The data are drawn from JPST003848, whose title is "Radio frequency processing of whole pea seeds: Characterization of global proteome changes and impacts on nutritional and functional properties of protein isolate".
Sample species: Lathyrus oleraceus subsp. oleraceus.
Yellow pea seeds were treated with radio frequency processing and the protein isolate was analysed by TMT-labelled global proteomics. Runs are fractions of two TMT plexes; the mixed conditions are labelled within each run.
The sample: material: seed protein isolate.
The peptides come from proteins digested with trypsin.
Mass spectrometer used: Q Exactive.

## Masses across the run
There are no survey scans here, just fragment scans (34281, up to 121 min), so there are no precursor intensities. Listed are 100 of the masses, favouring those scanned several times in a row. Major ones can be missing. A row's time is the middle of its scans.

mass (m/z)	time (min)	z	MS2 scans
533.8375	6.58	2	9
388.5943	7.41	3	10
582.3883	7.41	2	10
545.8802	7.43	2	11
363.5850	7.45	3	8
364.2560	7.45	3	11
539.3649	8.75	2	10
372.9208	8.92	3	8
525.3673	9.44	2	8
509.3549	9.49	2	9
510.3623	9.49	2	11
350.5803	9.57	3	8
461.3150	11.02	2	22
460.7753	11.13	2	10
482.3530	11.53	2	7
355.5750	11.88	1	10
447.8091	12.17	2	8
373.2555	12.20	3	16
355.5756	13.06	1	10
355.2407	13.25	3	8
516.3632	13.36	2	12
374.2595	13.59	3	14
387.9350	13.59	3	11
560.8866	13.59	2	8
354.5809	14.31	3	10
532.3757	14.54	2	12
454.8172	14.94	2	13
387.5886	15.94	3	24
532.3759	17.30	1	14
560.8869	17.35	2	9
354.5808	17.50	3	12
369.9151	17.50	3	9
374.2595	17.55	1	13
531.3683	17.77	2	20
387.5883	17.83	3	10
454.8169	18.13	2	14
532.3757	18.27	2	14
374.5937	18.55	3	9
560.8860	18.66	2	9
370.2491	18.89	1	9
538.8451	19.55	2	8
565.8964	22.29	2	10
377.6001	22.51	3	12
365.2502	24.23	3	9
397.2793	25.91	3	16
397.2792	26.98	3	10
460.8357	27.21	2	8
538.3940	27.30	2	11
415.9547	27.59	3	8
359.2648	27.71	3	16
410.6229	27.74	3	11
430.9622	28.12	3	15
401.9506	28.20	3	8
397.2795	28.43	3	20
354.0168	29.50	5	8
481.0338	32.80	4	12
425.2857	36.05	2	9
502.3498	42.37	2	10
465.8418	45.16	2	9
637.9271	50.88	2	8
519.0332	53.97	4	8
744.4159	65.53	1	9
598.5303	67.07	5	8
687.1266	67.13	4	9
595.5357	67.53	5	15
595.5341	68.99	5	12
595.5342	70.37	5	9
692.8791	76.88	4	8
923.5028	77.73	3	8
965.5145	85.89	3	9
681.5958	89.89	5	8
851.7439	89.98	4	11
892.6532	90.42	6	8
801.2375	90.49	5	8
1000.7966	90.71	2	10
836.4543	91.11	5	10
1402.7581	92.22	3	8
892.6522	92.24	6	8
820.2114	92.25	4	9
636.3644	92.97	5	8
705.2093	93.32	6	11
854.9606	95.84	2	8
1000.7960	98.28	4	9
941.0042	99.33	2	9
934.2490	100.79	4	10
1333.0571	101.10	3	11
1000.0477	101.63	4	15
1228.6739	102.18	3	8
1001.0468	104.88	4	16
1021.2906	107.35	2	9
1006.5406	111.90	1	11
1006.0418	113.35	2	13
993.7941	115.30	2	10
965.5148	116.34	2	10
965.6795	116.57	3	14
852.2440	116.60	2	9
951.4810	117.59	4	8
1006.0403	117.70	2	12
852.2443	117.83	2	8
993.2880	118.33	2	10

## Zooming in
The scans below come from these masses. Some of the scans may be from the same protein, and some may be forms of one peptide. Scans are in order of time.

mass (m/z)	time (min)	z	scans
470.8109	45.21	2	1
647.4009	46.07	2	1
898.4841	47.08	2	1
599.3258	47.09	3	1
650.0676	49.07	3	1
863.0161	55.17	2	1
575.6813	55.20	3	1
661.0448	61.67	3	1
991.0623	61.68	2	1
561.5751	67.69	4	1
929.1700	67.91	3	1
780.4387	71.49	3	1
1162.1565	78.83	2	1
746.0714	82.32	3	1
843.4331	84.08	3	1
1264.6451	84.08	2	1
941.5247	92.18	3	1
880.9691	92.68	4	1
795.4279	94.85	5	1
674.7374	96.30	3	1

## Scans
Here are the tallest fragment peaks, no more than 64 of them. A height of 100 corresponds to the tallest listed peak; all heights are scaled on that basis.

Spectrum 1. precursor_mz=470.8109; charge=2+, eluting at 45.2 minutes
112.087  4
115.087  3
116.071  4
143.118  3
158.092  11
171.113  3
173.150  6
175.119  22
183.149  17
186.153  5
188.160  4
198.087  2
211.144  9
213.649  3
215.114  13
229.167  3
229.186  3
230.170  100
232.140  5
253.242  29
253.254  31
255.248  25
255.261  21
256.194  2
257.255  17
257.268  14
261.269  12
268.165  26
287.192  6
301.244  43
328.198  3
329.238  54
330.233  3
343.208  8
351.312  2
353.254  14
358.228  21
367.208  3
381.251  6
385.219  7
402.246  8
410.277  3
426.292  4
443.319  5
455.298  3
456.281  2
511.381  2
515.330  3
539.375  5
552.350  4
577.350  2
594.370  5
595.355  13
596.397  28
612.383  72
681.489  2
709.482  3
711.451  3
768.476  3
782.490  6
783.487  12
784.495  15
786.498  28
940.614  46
Assignment: (tmt)-VPIGIGR - confident
Source protein: Glucose-1-phosphate adenylyltransferase (agpl1, Q43819)
Explained peaks: 112.087 (imm. R-NH3) | 158.092 (y1-NH3) | 175.119 (y1) | 215.114 (y2-NH3) | 230.170 (intact tag) | 232.140 (y2) | 268.165 (internal PIG) | 301.244 (a1) | 328.198 (y3-NH3) | 329.238 (b1) | 381.251 (internal PIGI) | 385.219 (y4-NH3) | 402.246 (y4) | 426.292 (b2) | 511.381 (a3) | 515.330 (y5) | 539.375 (b3) | 595.355 (y6-NH3) | 596.397 (b4) | 612.383 (y6) | 681.489 (a5) | 709.482 (b5) | 940.614 (precursor)

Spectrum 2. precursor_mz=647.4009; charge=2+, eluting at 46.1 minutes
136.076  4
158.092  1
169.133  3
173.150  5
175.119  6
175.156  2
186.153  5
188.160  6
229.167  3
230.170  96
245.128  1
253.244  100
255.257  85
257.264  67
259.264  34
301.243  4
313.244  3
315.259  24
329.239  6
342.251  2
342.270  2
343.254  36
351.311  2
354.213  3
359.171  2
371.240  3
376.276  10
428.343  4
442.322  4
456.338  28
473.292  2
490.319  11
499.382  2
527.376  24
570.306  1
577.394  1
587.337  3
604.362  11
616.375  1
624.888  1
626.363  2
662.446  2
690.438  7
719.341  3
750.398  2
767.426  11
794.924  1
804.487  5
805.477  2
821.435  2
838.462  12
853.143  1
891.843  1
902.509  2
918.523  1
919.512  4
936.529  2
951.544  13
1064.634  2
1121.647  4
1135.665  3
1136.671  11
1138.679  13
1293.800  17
Assignment: (tmt)-LLAYNNK(tmt) - confident
Source protein: Proteasome subunit beta (KIW84_050865, A0A9D4WIJ8)
Explained peaks: 136.076 (imm. Y) | 230.170 (intact tag) | 315.259 (a1) | 343.254 (b1) | 376.276 (y1) | 428.343 (a2) | 456.338 (b2) | 473.292 (y2-NH3) | 490.319 (y2) | 499.382 (a3) | 527.376 (b3) | 587.337 (y3-NH3) | 604.362 (y3) | 662.446 (a4) | 690.438 (b4) | 750.398 (y4-NH3) | 767.426 (y4) | 804.487 (b5) | 821.435 (y5-NH3) | 838.462 (y5) | 918.523 (b6) | 951.544 (y6) | 1293.800 (precursor)

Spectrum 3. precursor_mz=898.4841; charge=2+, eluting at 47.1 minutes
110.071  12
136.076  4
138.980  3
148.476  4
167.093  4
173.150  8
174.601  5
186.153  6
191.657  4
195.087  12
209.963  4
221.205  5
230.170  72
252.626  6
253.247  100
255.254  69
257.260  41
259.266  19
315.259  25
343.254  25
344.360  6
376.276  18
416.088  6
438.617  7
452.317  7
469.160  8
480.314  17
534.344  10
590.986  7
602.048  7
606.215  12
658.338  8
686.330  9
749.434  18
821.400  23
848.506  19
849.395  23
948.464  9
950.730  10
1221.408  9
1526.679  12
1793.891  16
Assignment: [+229.1629]-LHGC[+45.9877]YVVGSAGTK[+229.1629] - probable
Source protein: Enoyl reductase (ER) domain-containing protein (KIW84_046206, A0A9D4XLA9)
Explained peaks: 110.071 (imm. H) | 136.076 (imm. Y) | 230.170 (intact tag) | 315.259 (a1) | 343.254 (b1) | 376.276 (y1) | 452.317 (a2) | 469.160 (internal GC[+45.9877]YV) | 480.314 (b2) | 534.344 (y3) | 658.338 (a4) | 686.330 (b4) | 749.434 (y6) | 821.400 (a5) | 848.506 (y7) | 849.395 (b5) | 948.464 (b6)

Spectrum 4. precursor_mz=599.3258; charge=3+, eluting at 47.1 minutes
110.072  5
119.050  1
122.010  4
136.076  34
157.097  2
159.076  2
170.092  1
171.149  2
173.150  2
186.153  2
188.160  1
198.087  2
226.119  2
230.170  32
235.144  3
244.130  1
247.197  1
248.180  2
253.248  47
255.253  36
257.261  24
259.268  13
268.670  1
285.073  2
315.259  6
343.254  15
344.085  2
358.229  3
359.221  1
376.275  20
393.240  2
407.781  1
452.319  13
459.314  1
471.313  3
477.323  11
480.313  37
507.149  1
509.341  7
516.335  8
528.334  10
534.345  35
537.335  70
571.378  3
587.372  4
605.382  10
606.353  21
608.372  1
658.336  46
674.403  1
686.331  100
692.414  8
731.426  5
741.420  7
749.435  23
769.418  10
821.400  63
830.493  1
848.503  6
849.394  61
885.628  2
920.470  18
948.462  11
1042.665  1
Same neutral mass as scan 3, in a different charge state and at about the same time. Shared peaks include that scan's b2, b4, b5, b6, y1, y3, y6 and y7.
Assignment: [+229.1629]-LHGC[+45.9877]YVVGSAGTK[+229.1629] - probable
Source protein: Enoyl reductase (ER) domain-containing protein (KIW84_046206, A0A9D4XLA9)
Explained peaks: 110.072 (imm. H) | 136.076 (imm. Y) | 157.097 (internal VG) | 159.076 (internal SA) | 226.119 (internal VGS-H2O) | 230.170 (intact tag) | 244.130 (internal VGS) | 315.259 (a1) | 343.254 (b1) | 344.085 (internal HGC[+45.9877]) | 376.275 (y1) | 452.319 (a2) | 459.314 (y2-H2O) | 477.323 (y2) | 480.313 (b2) | 507.149 (internal HGC[+45.9877]Y) | 509.341 (a3) | 516.335 (y3-H2O) | 534.345 (y3) | 537.335 (b3) | 587.372 (y4-H2O) | 605.382 (y4) | 658.336 (a4) | 674.403 (y5-H2O) | 686.331 (b4) | 692.414 (y5) | 731.426 (y6-H2O) | 749.435 (y6) | 821.400 (a5) | 830.493 (y7-H2O) | 848.503 (y7) | 849.394 (b5) | 920.470 (a6) | 948.462 (b6)

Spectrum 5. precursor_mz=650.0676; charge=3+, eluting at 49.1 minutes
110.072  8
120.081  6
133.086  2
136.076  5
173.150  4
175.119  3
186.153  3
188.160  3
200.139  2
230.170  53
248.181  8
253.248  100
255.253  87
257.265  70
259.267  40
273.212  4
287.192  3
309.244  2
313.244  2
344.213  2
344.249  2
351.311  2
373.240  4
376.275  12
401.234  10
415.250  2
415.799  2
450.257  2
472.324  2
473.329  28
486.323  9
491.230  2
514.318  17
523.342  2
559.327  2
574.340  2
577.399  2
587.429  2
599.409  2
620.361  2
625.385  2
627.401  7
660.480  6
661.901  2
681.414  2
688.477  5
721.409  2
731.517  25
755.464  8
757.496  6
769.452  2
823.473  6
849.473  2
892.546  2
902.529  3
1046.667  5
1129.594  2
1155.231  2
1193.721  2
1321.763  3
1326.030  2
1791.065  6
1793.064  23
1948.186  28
Assignment: (tmt)-GNIIQFSEK(tmt)PK(tmt) - confident
Source protein: Glucose-1-phosphate adenylyltransferase (agpl1, Q43819)
Explained peaks: 120.081 (imm. F) | 230.170 (intact tag) | 287.192 (b1) | 373.240 (a2) | 376.275 (y1) | 401.234 (b2) | 415.799 (y3++) | 473.329 (y2) | 486.323 (a3) | 514.318 (b3) | 599.409 (a4) | 627.401 (b4) | 755.464 (b5) | 902.529 (b6) | 1046.667 (y5) | 1193.721 (y6) | 1948.186 (precursor)

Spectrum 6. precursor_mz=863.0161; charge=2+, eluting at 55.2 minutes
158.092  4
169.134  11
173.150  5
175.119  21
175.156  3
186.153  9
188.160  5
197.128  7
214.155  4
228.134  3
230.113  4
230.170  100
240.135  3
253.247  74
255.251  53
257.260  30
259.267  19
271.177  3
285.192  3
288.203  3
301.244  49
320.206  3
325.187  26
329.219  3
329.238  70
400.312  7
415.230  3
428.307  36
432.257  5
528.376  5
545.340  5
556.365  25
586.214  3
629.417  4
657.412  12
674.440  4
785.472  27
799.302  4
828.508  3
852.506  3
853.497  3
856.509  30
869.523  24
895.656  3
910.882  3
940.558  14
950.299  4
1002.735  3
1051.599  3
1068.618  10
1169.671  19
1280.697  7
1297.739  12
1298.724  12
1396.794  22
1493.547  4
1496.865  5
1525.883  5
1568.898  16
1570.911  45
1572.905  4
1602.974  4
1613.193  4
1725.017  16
Assignment: (tmt)-VVQTQAPVQLGSLR - confident
Source protein: NAD-dependent epimerase/dehydratase domain-containing protein (KIW84_030332, A0A9D4XS35)
Explained peaks: 158.092 (y1-NH3) | 169.134 (internal PV-CO) | 175.119 (y1) | 197.128 (internal PV) | 228.134 (internal VQ) | 230.113 (internal QT) | 230.170 (intact tag) | 271.177 (y2-NH3) | 288.203 (y2) | 301.244 (a1) | 325.187 (internal PVQ) | 329.238 (b1) | 400.312 (a2) | 415.230 (y4-NH3) | 428.307 (b2) | 432.257 (y4) | 528.376 (a3) | 545.340 (y5) | 556.365 (b3) | 629.417 (a4) | 657.412 (b4) | 785.472 (b5) | 856.509 (b6) | 869.523 (y8) | 940.558 (y9) | 1051.599 (y10-NH3) | 1068.618 (y10) | 1169.671 (y11) | 1280.697 (y12-NH3) | 1396.794 (y13) | 1725.017 (precursor)

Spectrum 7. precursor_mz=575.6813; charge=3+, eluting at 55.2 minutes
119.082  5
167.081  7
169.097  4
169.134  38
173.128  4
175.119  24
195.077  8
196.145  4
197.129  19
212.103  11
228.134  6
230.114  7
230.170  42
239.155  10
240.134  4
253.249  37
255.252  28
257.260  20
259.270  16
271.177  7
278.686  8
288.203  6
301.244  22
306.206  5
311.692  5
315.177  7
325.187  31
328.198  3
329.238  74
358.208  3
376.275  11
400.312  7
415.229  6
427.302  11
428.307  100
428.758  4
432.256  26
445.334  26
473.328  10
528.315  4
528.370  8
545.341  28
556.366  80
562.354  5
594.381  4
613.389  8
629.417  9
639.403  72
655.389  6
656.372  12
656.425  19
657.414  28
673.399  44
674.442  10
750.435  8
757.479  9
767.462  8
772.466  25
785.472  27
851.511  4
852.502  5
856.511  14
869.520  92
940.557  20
Same neutral mass as scan 6, in a different charge state and at about the same time. Recurring here: scan 6's b5, b6, y1, y2, y4, y5, y8 and y9.
Assignment: (tmt)-VVQTQAPVQLGSLR - confident
Source protein: NAD-dependent epimerase/dehydratase domain-containing protein (KIW84_030332, A0A9D4XS35)
Explained peaks: 169.097 (internal AP) | 169.134 (internal PV-CO) | 175.119 (y1) | 197.129 (internal PV) | 212.103 (internal QT-H2O) | 228.134 (internal VQ) | 230.114 (internal QT) | 230.170 (intact tag) | 271.177 (y2-NH3) | 288.203 (y2) | 301.244 (a1) | 325.187 (internal PVQ) | 328.198 (y6-H2O++) | 329.238 (b1) | 358.208 (y3-NH3) | 400.312 (a2) | 415.229 (y4-NH3) | 428.307 (b2) | 432.256 (y4) | 528.315 (y5-NH3) | 528.370 (a3) | 545.341 (y5) | 556.366 (b3) | 629.417 (a4) | 639.403 (b4-H2O) | 655.389 (y6-H2O) | 656.372 (y6-NH3) | 657.414 (b4) | 673.399 (y6) | 757.479 (a5) | 767.462 (b5-H2O) | 772.466 (y7) | 785.472 (b5) | 851.511 (y8-H2O) | 856.511 (b6) | 869.520 (y8) | 940.557 (y9)

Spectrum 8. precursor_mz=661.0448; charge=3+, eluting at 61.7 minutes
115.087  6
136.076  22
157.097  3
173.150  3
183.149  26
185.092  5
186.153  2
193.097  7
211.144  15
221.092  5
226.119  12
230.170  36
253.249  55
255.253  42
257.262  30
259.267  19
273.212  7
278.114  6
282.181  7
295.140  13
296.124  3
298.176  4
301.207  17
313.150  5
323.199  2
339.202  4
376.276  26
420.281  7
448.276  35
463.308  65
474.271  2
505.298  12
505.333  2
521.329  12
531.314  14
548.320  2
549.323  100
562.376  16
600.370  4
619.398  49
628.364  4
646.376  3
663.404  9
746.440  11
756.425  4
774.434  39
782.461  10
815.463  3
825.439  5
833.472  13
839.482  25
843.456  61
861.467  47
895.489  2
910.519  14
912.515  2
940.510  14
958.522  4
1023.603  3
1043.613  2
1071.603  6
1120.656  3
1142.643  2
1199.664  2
Assignment: (tmt)-AFTPQSPLAGYGVSK(tmt) - confident
Source protein: Enoyl reductase (ER) domain-containing protein (KIW84_046206, A0A9D4XLA9)
Explained peaks: 136.076 (imm. Y) | 157.097 (internal GV) | 183.149 (internal PL-CO) | 185.092 (internal SP) | 193.097 (internal GY-CO) | 211.144 (internal PL) | 221.092 (internal GY) | 226.119 (internal PQ) | 230.170 (intact tag) | 273.212 (a1) | 278.114 (internal GYG) | 282.181 (internal PLA) | 295.140 (internal PQS-H2O) | 298.176 (internal SPL) | 301.207 (b1) | 313.150 (internal PQS) | 339.202 (internal PLAG) | 376.276 (y1) | 420.281 (a2) | 448.276 (b2) | 463.308 (y2) | 521.329 (a3) | 531.314 (b3-H2O) | 549.323 (b3) | 562.376 (y3) | 619.398 (y4) | 628.364 (b4-H2O) | 646.376 (b4) | 746.440 (a5) | 756.425 (b5-H2O) | 774.434 (b5) | 782.461 (y5) | 833.472 (a6) | 839.482 (y6) | 843.456 (b6-H2O) | 861.467 (b6) | 910.519 (y7) | 940.510 (b7-H2O) | 958.522 (b7) | 1023.603 (y8) | 1043.613 (a8) | 1071.603 (b8) | 1120.656 (y9) | 1142.643 (b9) | 1199.664 (b10)

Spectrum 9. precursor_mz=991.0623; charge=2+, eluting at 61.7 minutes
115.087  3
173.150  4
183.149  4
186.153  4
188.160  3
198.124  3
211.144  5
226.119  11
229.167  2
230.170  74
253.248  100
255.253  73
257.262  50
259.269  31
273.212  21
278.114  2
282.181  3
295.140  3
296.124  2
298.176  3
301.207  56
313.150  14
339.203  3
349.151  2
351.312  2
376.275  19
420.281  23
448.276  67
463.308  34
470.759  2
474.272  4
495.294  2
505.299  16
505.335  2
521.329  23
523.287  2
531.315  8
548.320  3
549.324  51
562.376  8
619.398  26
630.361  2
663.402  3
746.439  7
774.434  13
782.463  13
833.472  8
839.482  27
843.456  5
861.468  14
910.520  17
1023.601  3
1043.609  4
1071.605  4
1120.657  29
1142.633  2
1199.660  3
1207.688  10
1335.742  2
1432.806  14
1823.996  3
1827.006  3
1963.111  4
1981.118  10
Same neutral mass as scan 8, in a different charge state and at about the same time. The peaks in common include that scan's y2, y3, y4, y5, y6, y7, y8 and y9.
Assignment: (tmt)-AFTPQSPLAGYGVSK(tmt) - confident
Source protein: Enoyl reductase (ER) domain-containing protein (KIW84_046206, A0A9D4XLA9)
Explained peaks: 183.149 (internal PL-CO) | 198.124 (internal PQ-CO) | 211.144 (internal PL) | 226.119 (internal PQ) | 230.170 (intact tag) | 273.212 (a1) | 278.114 (internal GYG) | 282.181 (internal PLA) | 295.140 (internal PQS-H2O) | 298.176 (internal SPL) | 301.207 (b1) | 313.150 (internal PQS) | 339.203 (internal PLAG) | 349.151 (internal AGYG) | 376.275 (y1) | 420.281 (a2) | 448.276 (b2) | 463.308 (y2) | 521.329 (a3) | 523.287 (internal PQSPL) | 531.315 (b3-H2O) | 549.324 (b3) | 562.376 (y3) | 619.398 (y4) | 746.439 (a5) | 774.434 (b5) | 782.463 (y5) | 833.472 (a6) | 839.482 (y6) | 843.456 (b6-H2O) | 861.468 (b6) | 910.520 (y7) | 1023.601 (y8) | 1043.609 (a8) | 1071.605 (b8) | 1120.657 (y9) | 1142.633 (b9) | 1199.660 (b10) | 1207.688 (y10) | 1335.742 (y11) | 1432.806 (y12) | 1981.118 (precursor)

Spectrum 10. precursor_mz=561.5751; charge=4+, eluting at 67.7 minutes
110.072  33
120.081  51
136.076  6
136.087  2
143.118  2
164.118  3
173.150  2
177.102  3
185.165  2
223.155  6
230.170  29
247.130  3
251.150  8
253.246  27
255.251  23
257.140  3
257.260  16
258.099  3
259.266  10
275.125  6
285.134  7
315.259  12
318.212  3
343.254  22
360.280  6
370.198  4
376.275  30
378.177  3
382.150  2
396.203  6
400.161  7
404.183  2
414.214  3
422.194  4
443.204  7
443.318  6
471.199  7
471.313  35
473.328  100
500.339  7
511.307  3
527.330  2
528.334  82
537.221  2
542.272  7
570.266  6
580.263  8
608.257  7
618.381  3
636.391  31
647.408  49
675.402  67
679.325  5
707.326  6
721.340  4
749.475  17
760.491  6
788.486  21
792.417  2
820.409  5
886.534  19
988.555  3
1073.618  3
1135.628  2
Assignment: (tmt)-IQGFIVADFHHLYPK(tmt) - confident
Source protein: Enoyl reductase (ER) domain-containing protein (KIW84_046206, A0A9D4XLA9)
Explained peaks: 110.072 (imm. H) | 120.081 (imm. F) | 136.076 (imm. Y) | 223.155 (internal HL-CO) | 230.170 (intact tag) | 247.130 (internal HH-CO) | 251.150 (internal HL) | 257.140 (internal FH-CO) | 275.125 (internal HH) | 285.134 (internal FH) | 315.259 (a1) | 343.254 (b1) | 376.275 (y1) | 400.161 (internal DFH) | 414.214 (internal HLY) | 422.194 (internal FHH) | 443.318 (a2) | 471.199 (internal ADFH) | 471.313 (b2) | 473.328 (y2) | 500.339 (a3) | 511.307 (b3-NH3) | 528.334 (b3) | 537.221 (internal DFHH) | 618.381 (y3-H2O) | 636.391 (y3) | 647.408 (a4) | 675.402 (b4) | 749.475 (y4) | 760.491 (a5) | 788.486 (b5) | 886.534 (y5) | 1073.618 (b8)

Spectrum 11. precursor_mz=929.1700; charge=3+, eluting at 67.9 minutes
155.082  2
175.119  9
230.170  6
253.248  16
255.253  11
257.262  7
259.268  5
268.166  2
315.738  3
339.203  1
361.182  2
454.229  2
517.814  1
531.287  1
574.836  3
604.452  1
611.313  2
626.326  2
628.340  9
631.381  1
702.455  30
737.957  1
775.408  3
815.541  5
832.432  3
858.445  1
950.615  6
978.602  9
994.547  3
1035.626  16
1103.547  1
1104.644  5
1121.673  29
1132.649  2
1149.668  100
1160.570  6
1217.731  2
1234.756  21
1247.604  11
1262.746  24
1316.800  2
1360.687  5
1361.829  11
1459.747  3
Assignment: (tmt)-K(tmt)DLYGNIVLSGGSTM(ox)FPGIADR - confident
Source protein: Actin-3 (P46258)
Explained peaks: 155.082 (internal PG) | 175.119 (y1) | 230.170 (intact tag) | 268.166 (internal PGI) | 339.203 (internal PGIA) | 361.182 (y3) | 454.229 (internal PGIAD) | 531.287 (y5) | 611.313 (y6-NH3) | 628.340 (y6) | 702.455 (b2) | 737.957 (b9++) | 775.408 (y7) | 815.541 (b3) | 858.445 (y8-CH4SO) | 978.602 (b4) | 1035.626 (b5) | 1103.547 (y11-CH4SO) | 1121.673 (a6) | 1132.649 (b6-NH3) | 1149.668 (b6) | 1160.570 (y12-CH4SO) | 1234.756 (a7) | 1247.604 (y13-CH4SO) | 1262.746 (b7) | 1360.687 (y14-CH4SO) | 1361.829 (b8) | 1459.747 (y15-CH4SO)

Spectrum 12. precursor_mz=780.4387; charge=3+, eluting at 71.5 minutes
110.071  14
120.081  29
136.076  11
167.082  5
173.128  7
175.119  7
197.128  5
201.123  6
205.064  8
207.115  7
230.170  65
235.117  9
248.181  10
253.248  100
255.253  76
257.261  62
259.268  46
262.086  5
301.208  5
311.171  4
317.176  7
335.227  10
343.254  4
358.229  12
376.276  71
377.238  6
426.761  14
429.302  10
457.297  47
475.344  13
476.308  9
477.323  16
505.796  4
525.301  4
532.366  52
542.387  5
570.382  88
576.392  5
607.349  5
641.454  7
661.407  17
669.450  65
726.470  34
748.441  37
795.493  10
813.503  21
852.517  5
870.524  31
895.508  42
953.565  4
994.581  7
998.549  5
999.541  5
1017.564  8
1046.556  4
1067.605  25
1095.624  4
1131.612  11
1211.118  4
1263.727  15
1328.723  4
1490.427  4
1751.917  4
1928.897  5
Assignment: (tmt)-AGVLVGSGM(ox)GGLTVFSEGVK(tmt) - confident
Source protein: 3-oxoacyl-[acyl-carrier-protein] synthase I, chloroplastic (KIW84_072307, A0A9D4VL38)
Explained peaks: 120.081 (imm. F) | 173.128 (internal TV-CO) | 201.123 (internal TV) | 205.064 (internal GM(ox)) | 230.170 (intact tag) | 262.086 (internal GM(ox)G) | 301.208 (b1) | 358.229 (b2) | 376.276 (y1) | 429.302 (a3) | 457.297 (b3) | 475.344 (y2) | 532.366 (y3) | 542.387 (a4) | 570.382 (b4) | 641.454 (a5) | 661.407 (y4) | 669.450 (b5) | 726.470 (b6) | 748.441 (y5) | 795.493 (b7-H2O) | 813.503 (b7) | 852.517 (b8-H2O) | 870.524 (b8) | 895.508 (y6) | 953.565 (b9-CH4SO) | 994.581 (y7) | 999.541 (b9-H2O) | 1017.564 (b9) | 1067.605 (b11-CH4SO) | 1095.624 (y8) | 1131.612 (b11) | 1751.917 (y16-H2O)

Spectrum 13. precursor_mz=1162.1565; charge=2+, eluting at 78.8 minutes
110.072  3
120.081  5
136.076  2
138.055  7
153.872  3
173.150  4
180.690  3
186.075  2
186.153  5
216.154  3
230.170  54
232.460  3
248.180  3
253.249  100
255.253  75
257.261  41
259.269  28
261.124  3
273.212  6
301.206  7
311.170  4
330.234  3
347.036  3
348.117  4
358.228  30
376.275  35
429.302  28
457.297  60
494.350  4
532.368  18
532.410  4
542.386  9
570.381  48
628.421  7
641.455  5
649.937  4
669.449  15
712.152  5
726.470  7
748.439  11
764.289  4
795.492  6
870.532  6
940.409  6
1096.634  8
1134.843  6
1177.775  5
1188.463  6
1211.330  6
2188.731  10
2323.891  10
Against scan 12, the neutral mass is about 16.00 Da lighter. Shared peaks include scan 12's b2, b3, b4, b5, b6, y1, y3 and y5.
Assignment: (tmt)-AGVLVGSGMGGLTVFSEGVK(tmt) - confident
Source protein: 3-oxoacyl-[acyl-carrier-protein] synthase I, chloroplastic (KIW84_072307, A0A9D4VL38)
Explained peaks: 120.081 (imm. F) | 230.170 (intact tag) | 273.212 (a1) | 301.206 (b1) | 330.234 (a2) | 358.228 (b2) | 376.275 (y1) | 429.302 (a3) | 457.297 (b3) | 532.368 (y3) | 542.386 (a4) | 570.381 (b4) | 641.455 (a5) | 669.449 (b5) | 726.470 (b6) | 748.439 (y5) | 795.492 (b7-H2O)

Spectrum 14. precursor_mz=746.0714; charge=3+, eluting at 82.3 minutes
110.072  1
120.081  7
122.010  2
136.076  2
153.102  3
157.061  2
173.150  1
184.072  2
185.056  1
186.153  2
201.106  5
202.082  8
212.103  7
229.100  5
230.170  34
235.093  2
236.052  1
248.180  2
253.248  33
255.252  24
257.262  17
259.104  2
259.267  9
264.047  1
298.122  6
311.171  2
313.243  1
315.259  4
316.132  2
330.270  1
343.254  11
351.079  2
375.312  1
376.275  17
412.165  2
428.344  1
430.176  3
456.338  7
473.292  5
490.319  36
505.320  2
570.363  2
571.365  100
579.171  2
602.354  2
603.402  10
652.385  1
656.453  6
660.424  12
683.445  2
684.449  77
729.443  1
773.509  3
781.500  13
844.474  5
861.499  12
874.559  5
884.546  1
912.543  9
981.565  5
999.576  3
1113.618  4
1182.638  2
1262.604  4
Assignment: [+229.1629]-LIDIPMSNC[+45.9877]INSGINK[+229.1629] - probable
Source protein: Glucose-1-phosphate adenylyltransferase (agpl1, Q43819)
Explained peaks: 184.072 (internal SN-H2O) | 201.106 (internal PM-CO) | 202.082 (internal SN) | 229.100 (internal PM) | 230.170 (intact tag) | 236.052 (internal NC[+45.9877]-CO) | 259.104 (internal NSG) | 264.047 (internal NC[+45.9877]) | 298.122 (internal PMS-H2O) | 315.259 (a1) | 316.132 (internal PMS) | 343.254 (b1) | 351.079 (internal SNC[+45.9877]) | 376.275 (y1) | 428.344 (a2) | 430.176 (internal PMSN) | 456.338 (b2) | 473.292 (y2-NH3) | 490.319 (y2) | 571.365 (b3) | 579.171 (internal PMSNC[+45.9877]) | 603.402 (y3) | 656.453 (a4) | 660.424 (y4) | 684.449 (b4) | 729.443 (y5-H2O) | 781.500 (b5) | 844.474 (y6-NH3) | 861.499 (y6) | 884.546 (a6) | 912.543 (b6) | 981.565 (b7-H2O) | 999.576 (b7) | 1113.618 (b8) | 1262.604 (b9)

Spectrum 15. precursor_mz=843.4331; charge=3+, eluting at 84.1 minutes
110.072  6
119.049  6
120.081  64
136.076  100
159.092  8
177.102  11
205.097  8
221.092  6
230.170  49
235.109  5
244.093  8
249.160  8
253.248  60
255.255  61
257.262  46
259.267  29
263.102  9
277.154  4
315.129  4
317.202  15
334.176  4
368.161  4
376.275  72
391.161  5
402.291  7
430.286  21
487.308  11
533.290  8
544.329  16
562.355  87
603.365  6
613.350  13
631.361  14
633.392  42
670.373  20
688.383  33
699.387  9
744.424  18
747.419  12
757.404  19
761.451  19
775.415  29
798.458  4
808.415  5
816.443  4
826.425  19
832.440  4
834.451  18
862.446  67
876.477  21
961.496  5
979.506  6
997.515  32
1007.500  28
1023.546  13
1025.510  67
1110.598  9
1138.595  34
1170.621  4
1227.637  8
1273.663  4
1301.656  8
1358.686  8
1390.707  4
Assignment: (tmt)-SIGGSGSSYLYGFFDQAWK(tmt) - confident
Source protein: Proteasome subunit beta (KIW84_050865, A0A9D4WIJ8)
Explained peaks: 120.081 (imm. F) | 136.076 (imm. Y) | 159.092 (imm. W) | 177.102 (internal GF-CO) | 205.097 (internal GF) | 221.092 (internal YG) | 230.170 (intact tag) | 235.109 (internal FD-CO) | 244.093 (internal DQ) | 249.160 (internal YL-CO) | 263.102 (internal FD) | 277.154 (internal YL) | 315.129 (internal DQA) | 317.202 (b1) | 334.176 (internal LYG) | 368.161 (internal YGF) | 376.275 (y1) | 391.161 (internal FDQ) | 402.291 (a2) | 430.286 (b2) | 487.308 (b3) | 544.329 (b4) | 562.355 (y2) | 603.365 (a5) | 613.350 (b5-H2O) | 631.361 (b5) | 633.392 (y3) | 670.373 (b6-H2O) | 688.383 (b6) | 744.424 (y4-NH3) | 747.419 (a7) | 757.404 (b7-H2O) | 761.451 (y4) | 775.415 (b7) | 834.451 (a8) | 862.446 (b8) | 876.477 (y5) | 997.515 (a9) | 1007.500 (b9-H2O) | 1023.546 (y6) | 1025.510 (b9) | 1110.598 (a10) | 1138.595 (b10) | 1170.621 (y7) | 1227.637 (y8) | 1273.663 (a11) | 1301.656 (b11) | 1358.686 (b12) | 1390.707 (y9)

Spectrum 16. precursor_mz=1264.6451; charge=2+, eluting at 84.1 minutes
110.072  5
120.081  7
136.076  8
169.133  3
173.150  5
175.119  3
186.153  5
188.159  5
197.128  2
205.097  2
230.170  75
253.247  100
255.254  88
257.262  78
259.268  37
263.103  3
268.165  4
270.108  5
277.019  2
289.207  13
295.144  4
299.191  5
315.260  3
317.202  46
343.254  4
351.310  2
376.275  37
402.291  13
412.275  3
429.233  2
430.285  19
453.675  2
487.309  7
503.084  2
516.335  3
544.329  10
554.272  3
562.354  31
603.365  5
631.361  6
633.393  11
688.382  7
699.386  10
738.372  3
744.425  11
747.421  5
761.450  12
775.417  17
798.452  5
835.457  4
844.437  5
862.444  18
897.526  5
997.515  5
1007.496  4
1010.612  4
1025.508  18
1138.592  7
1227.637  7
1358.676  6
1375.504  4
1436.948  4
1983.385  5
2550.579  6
The same neutral mass as scan 15, at another charge and at about the same time. The peaks in common include scan 15's b9, b10, b12, y1, y2, y3, y4 and y8.
Assignment: (tmt)-SIGGSGSSYLYGFFDQAWK(tmt) - confident
Source protein: Proteasome subunit beta (KIW84_050865, A0A9D4WIJ8)
Explained peaks: 120.081 (imm. F) | 136.076 (imm. Y) | 230.170 (intact tag) | 289.207 (a1) | 317.202 (b1) | 376.275 (y1) | 402.291 (a2) | 412.275 (b2-H2O) | 430.285 (b2) | 487.309 (b3) | 516.335 (a4) | 544.329 (b4) | 562.354 (y2) | 603.365 (a5) | 631.361 (b5) | 633.393 (y3) | 688.382 (b6) | 744.425 (y4-NH3) | 747.421 (a7) | 761.450 (y4) | 775.417 (b7) | 844.437 (b8-H2O) | 862.444 (b8) | 997.515 (a9) | 1007.496 (b9-H2O) | 1025.508 (b9) | 1138.592 (b10) | 1227.637 (y8) | 1358.676 (b12)

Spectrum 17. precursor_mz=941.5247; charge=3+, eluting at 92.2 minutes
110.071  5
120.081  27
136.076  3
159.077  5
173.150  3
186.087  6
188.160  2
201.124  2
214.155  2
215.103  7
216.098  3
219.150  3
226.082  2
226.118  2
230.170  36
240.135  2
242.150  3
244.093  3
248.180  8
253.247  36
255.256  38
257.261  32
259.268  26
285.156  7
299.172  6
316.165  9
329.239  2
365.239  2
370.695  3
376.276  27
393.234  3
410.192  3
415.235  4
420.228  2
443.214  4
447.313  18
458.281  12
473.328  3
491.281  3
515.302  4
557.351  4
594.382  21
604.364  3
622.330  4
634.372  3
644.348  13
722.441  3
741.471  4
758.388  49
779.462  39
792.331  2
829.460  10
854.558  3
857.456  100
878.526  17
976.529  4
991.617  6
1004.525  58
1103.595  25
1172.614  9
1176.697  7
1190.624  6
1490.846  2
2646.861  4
Assignment: (tmt)-K(succ)GENVFVSAASGAVGQLVGQFAK(tmt) - probable
Source protein: Enoyl reductase (ER) domain-containing protein (KIW84_046206, A0A9D4XLA9)
Explained peaks: 120.081 (imm. F) | 159.077 (internal SA) | 186.087 (internal GQ) | 214.155 (internal QL-CO) | 216.098 (internal ASG) | 226.082 (internal EN-H2O) | 230.170 (intact tag) | 242.150 (internal QL) | 244.093 (internal EN) | 285.156 (internal VGQ) | 299.172 (internal GQL) | 370.695 (b4-H2O++) | 376.276 (y1) | 420.228 (b5-H2O++) | 447.313 (y2) | 458.281 (b1) | 515.302 (b2) | 594.382 (y3) | 622.330 (b9-H2O++) | 644.348 (b3) | 722.441 (y4) | 758.388 (b4) | 779.462 (y5) | 829.460 (a5) | 857.456 (b5) | 878.526 (y6) | 976.529 (a6) | 991.617 (y7) | 1004.525 (b6) | 1103.595 (b7) | 1172.614 (b8-H2O) | 1176.697 (y9) | 1190.624 (b8) | 1490.846 (y13)

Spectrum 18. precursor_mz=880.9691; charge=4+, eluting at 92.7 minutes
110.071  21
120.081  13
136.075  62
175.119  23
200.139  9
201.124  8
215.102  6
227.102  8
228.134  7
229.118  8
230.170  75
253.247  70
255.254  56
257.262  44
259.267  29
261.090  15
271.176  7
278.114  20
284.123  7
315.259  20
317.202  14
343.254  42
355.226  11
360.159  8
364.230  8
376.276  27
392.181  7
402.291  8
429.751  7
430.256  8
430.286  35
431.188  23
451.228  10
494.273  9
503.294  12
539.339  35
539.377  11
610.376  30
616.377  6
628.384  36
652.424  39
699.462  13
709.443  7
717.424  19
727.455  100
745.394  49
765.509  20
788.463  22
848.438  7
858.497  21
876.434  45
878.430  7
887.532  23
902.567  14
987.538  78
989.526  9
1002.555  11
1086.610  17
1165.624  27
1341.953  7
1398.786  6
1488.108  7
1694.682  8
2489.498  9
Assignment: [+229.1629]-IPVC[+45.9877]GMISQYNLDQPEGVTNLAHIIYK[+229.1629] - probable
Source protein: a variant or close relative of Enoyl reductase (ER) domain-containing protein (KIW84_046206, A0A9D4XLA9)
Explained peaks: 110.071 (imm. H) | 136.075 (imm. Y) | 230.170 (intact tag) | 284.123 (internal PEG) | 315.259 (a1) | 343.254 (b1) | 376.276 (y1) | 539.339 (y2) | 539.377 (b3) | 652.424 (y3) | 745.394 (b5) | 765.509 (y4) | 848.438 (a6) | 876.434 (b6) | 902.567 (y5) | 989.526 (b7)
Probably mixed in: (tmt)-SLPTVMEVYNLYDVATISQLR (3+), giving 175.119 (y1) | 430.286 (b2) | 503.294 (y4) | 616.377 (y5) | 628.384 (b4) | 717.424 (y6) | 727.455 (b5) | 788.463 (y7) | 858.497 (b6) | 887.532 (y8) | 987.538 (b7) | 1002.555 (y9) | 1086.610 (b8) | 1165.624 (y10)

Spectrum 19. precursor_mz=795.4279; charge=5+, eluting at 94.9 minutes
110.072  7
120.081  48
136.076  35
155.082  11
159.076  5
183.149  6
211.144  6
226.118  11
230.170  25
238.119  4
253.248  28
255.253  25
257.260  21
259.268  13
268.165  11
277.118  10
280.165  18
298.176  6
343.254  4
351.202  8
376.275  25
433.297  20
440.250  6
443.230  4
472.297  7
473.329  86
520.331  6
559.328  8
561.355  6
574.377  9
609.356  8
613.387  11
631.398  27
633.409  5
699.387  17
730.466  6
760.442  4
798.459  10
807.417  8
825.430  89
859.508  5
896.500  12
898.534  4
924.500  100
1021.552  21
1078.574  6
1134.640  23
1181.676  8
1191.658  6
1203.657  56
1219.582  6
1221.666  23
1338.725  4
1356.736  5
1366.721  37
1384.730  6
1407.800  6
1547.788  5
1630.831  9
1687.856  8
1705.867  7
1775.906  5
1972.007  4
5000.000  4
Assignment: (tmt)-IEHTDVPLSYYTGILGTPGLTAYAGFFEVGTPK(tmt) - confident
Source protein: Enoyl reductase (ER) domain-containing protein (KIW84_046206, A0A9D4XLA9)
Explained peaks: 110.072 (imm. H) | 120.081 (imm. F) | 136.076 (imm. Y) | 155.082 (internal PG) | 159.076 (internal TG) | 183.149 (internal PL-CO) | 211.144 (internal PL) | 230.170 (intact tag) | 268.165 (internal PGL) | 277.118 (internal FE) | 280.165 (internal PLS-H2O) | 298.176 (internal PLS) | 343.254 (b1) | 376.275 (y1) | 440.250 (internal PGLTA) | 472.297 (b2) | 473.329 (y2) | 574.377 (y3) | 609.356 (b3) | 613.387 (y4-H2O) | 631.398 (y4) | 730.466 (y5) | 807.417 (b5-H2O) | 825.430 (b5) | 859.508 (y6) | 896.500 (a6) | 924.500 (b6) | 1021.552 (b7) | 1134.640 (b8) | 1203.657 (b9-H2O) | 1221.666 (b9) | 1356.736 (a10) | 1366.721 (b10-H2O) | 1384.730 (b10) | 1547.788 (b11) | 1630.831 (b12-H2O) | 1687.856 (b13-H2O) | 1705.867 (b13)

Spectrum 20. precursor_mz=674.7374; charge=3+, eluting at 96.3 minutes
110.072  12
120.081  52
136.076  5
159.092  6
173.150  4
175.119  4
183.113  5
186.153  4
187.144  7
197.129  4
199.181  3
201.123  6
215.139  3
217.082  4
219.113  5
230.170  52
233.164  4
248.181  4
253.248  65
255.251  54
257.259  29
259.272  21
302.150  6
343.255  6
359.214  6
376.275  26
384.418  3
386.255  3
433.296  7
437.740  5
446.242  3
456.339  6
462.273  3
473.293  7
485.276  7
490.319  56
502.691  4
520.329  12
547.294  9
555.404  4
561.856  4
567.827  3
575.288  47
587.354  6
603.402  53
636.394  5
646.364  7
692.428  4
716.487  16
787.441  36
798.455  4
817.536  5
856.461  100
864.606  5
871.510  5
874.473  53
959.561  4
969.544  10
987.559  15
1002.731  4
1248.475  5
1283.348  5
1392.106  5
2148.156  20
Assignment: (tmt)-ESEVLSLFATIINK(tmt) - confident
Source protein: Exportin-1 (KIW84_025510, A0A9D4YKR5)
Explained peaks: 120.081 (imm. F) | 183.113 (internal LS-H2O) | 187.144 (internal TI-CO) | 197.129 (internal TI-H2O) | 201.123 (internal LS) | 215.139 (internal TI) | 217.082 (internal SE) | 219.113 (internal FA) | 230.170 (intact tag) | 359.214 (b1) | 376.275 (y1) | 446.242 (b2) | 473.293 (y2-NH3) | 490.319 (y2) | 547.294 (a3) | 575.288 (b3) | 603.402 (y3) | 716.487 (y4) | 787.441 (b5) | 817.536 (y5) | 856.461 (b6-H2O) | 874.473 (b6) | 959.561 (a7) | 969.544 (b7-H2O) | 987.559 (b7)

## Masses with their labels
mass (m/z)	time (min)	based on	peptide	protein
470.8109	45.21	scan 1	(tmt)-VPIGIGR	agpl1
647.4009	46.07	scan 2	(tmt)-LLAYNNK(tmt)	Proteasome subunit beta (A0A9D4WIJ8)
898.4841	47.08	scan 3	[+229.1629]-LHGC[+45.9877]YVVGSAGTK[+229.1629]	Enoyl reductase (ER) domain-containing protein (A0A9D4XLA9)
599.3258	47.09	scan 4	[+229.1629]-LHGC[+45.9877]YVVGSAGTK[+229.1629]	Enoyl reductase (ER) domain-containing protein (A0A9D4XLA9)
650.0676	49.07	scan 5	(tmt)-GNIIQFSEK(tmt)PK(tmt)	agpl1
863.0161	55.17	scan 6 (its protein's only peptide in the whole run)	(tmt)-VVQTQAPVQLGSLR	NAD-dependent epimerase/dehydratase domain-containing protein (A0A9D4XS35) (rests on one peptide)
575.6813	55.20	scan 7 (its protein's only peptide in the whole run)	(tmt)-VVQTQAPVQLGSLR	NAD-dependent epimerase/dehydratase domain-containing protein (A0A9D4XS35) (rests on one peptide)
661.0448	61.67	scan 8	(tmt)-AFTPQSPLAGYGVSK(tmt)	Enoyl reductase (ER) domain-containing protein (A0A9D4XLA9)
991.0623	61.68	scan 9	(tmt)-AFTPQSPLAGYGVSK(tmt)	Enoyl reductase (ER) domain-containing protein (A0A9D4XLA9)
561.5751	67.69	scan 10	(tmt)-IQGFIVADFHHLYPK(tmt)	Enoyl reductase (ER) domain-containing protein (A0A9D4XLA9)
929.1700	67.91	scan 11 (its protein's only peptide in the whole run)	(tmt)-K(tmt)DLYGNIVLSGGSTM(ox)FPGIADR	Actin-3 (P46258) (rests on one peptide)
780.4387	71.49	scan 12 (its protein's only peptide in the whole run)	(tmt)-AGVLVGSGM(ox)GGLTVFSEGVK(tmt)	3-oxoacyl-[acyl-carrier-protein] synthase I, chloroplastic (A0A9D4VL38) (rests on one peptide)
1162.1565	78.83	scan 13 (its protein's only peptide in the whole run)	(tmt)-AGVLVGSGMGGLTVFSEGVK(tmt)	3-oxoacyl-[acyl-carrier-protein] synthase I, chloroplastic (A0A9D4VL38) (rests on one peptide)
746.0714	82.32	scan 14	[+229.1629]-LIDIPMSNC[+45.9877]INSGINK[+229.1629]	agpl1
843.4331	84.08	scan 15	(tmt)-SIGGSGSSYLYGFFDQAWK(tmt)	Proteasome subunit beta (A0A9D4WIJ8)
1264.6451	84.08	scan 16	(tmt)-SIGGSGSSYLYGFFDQAWK(tmt)	Proteasome subunit beta (A0A9D4WIJ8)
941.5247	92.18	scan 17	(tmt)-K(succ)GENVFVSAASGAVGQLVGQFAK(tmt)	Enoyl reductase (ER) domain-containing protein (A0A9D4XLA9)
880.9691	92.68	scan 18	[+229.1629]-IPVC[+45.9877]GMISQYNLDQPEGVTNLAHIIYK[+229.1629]	a variant or close relative of Enoyl reductase (ER) domain-containing protein (A0A9D4XLA9)
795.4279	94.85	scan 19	(tmt)-IEHTDVPLSYYTGILGTPGLTAYAGFFEVGTPK(tmt)	Enoyl reductase (ER) domain-containing protein (A0A9D4XLA9)
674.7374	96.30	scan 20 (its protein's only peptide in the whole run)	(tmt)-ESEVLSLFATIINK(tmt)	Exportin-1 (A0A9D4YKR5) (rests on one peptide)

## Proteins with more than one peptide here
- Scans 1, 5 and 14: 3 peptides of Glucose-1-phosphate adenylyltransferase (agpl1, Q43819). These scans cover residues 111-126, 251-261 and 446-452 of its 510 residues.
- Scans 2, 15 and 16: 2 peptides of Proteasome subunit beta (KIW84_050865, A0A9D4WIJ8). These scans cover residues 98-104 and 139-157 of its 232 residues.
- Scans 3, 4, 8, 9, 10, 17, 18 and 19: 6 peptides of Enoyl reductase (ER) domain-containing protein (KIW84_046206, A0A9D4XLA9) or of its close relatives.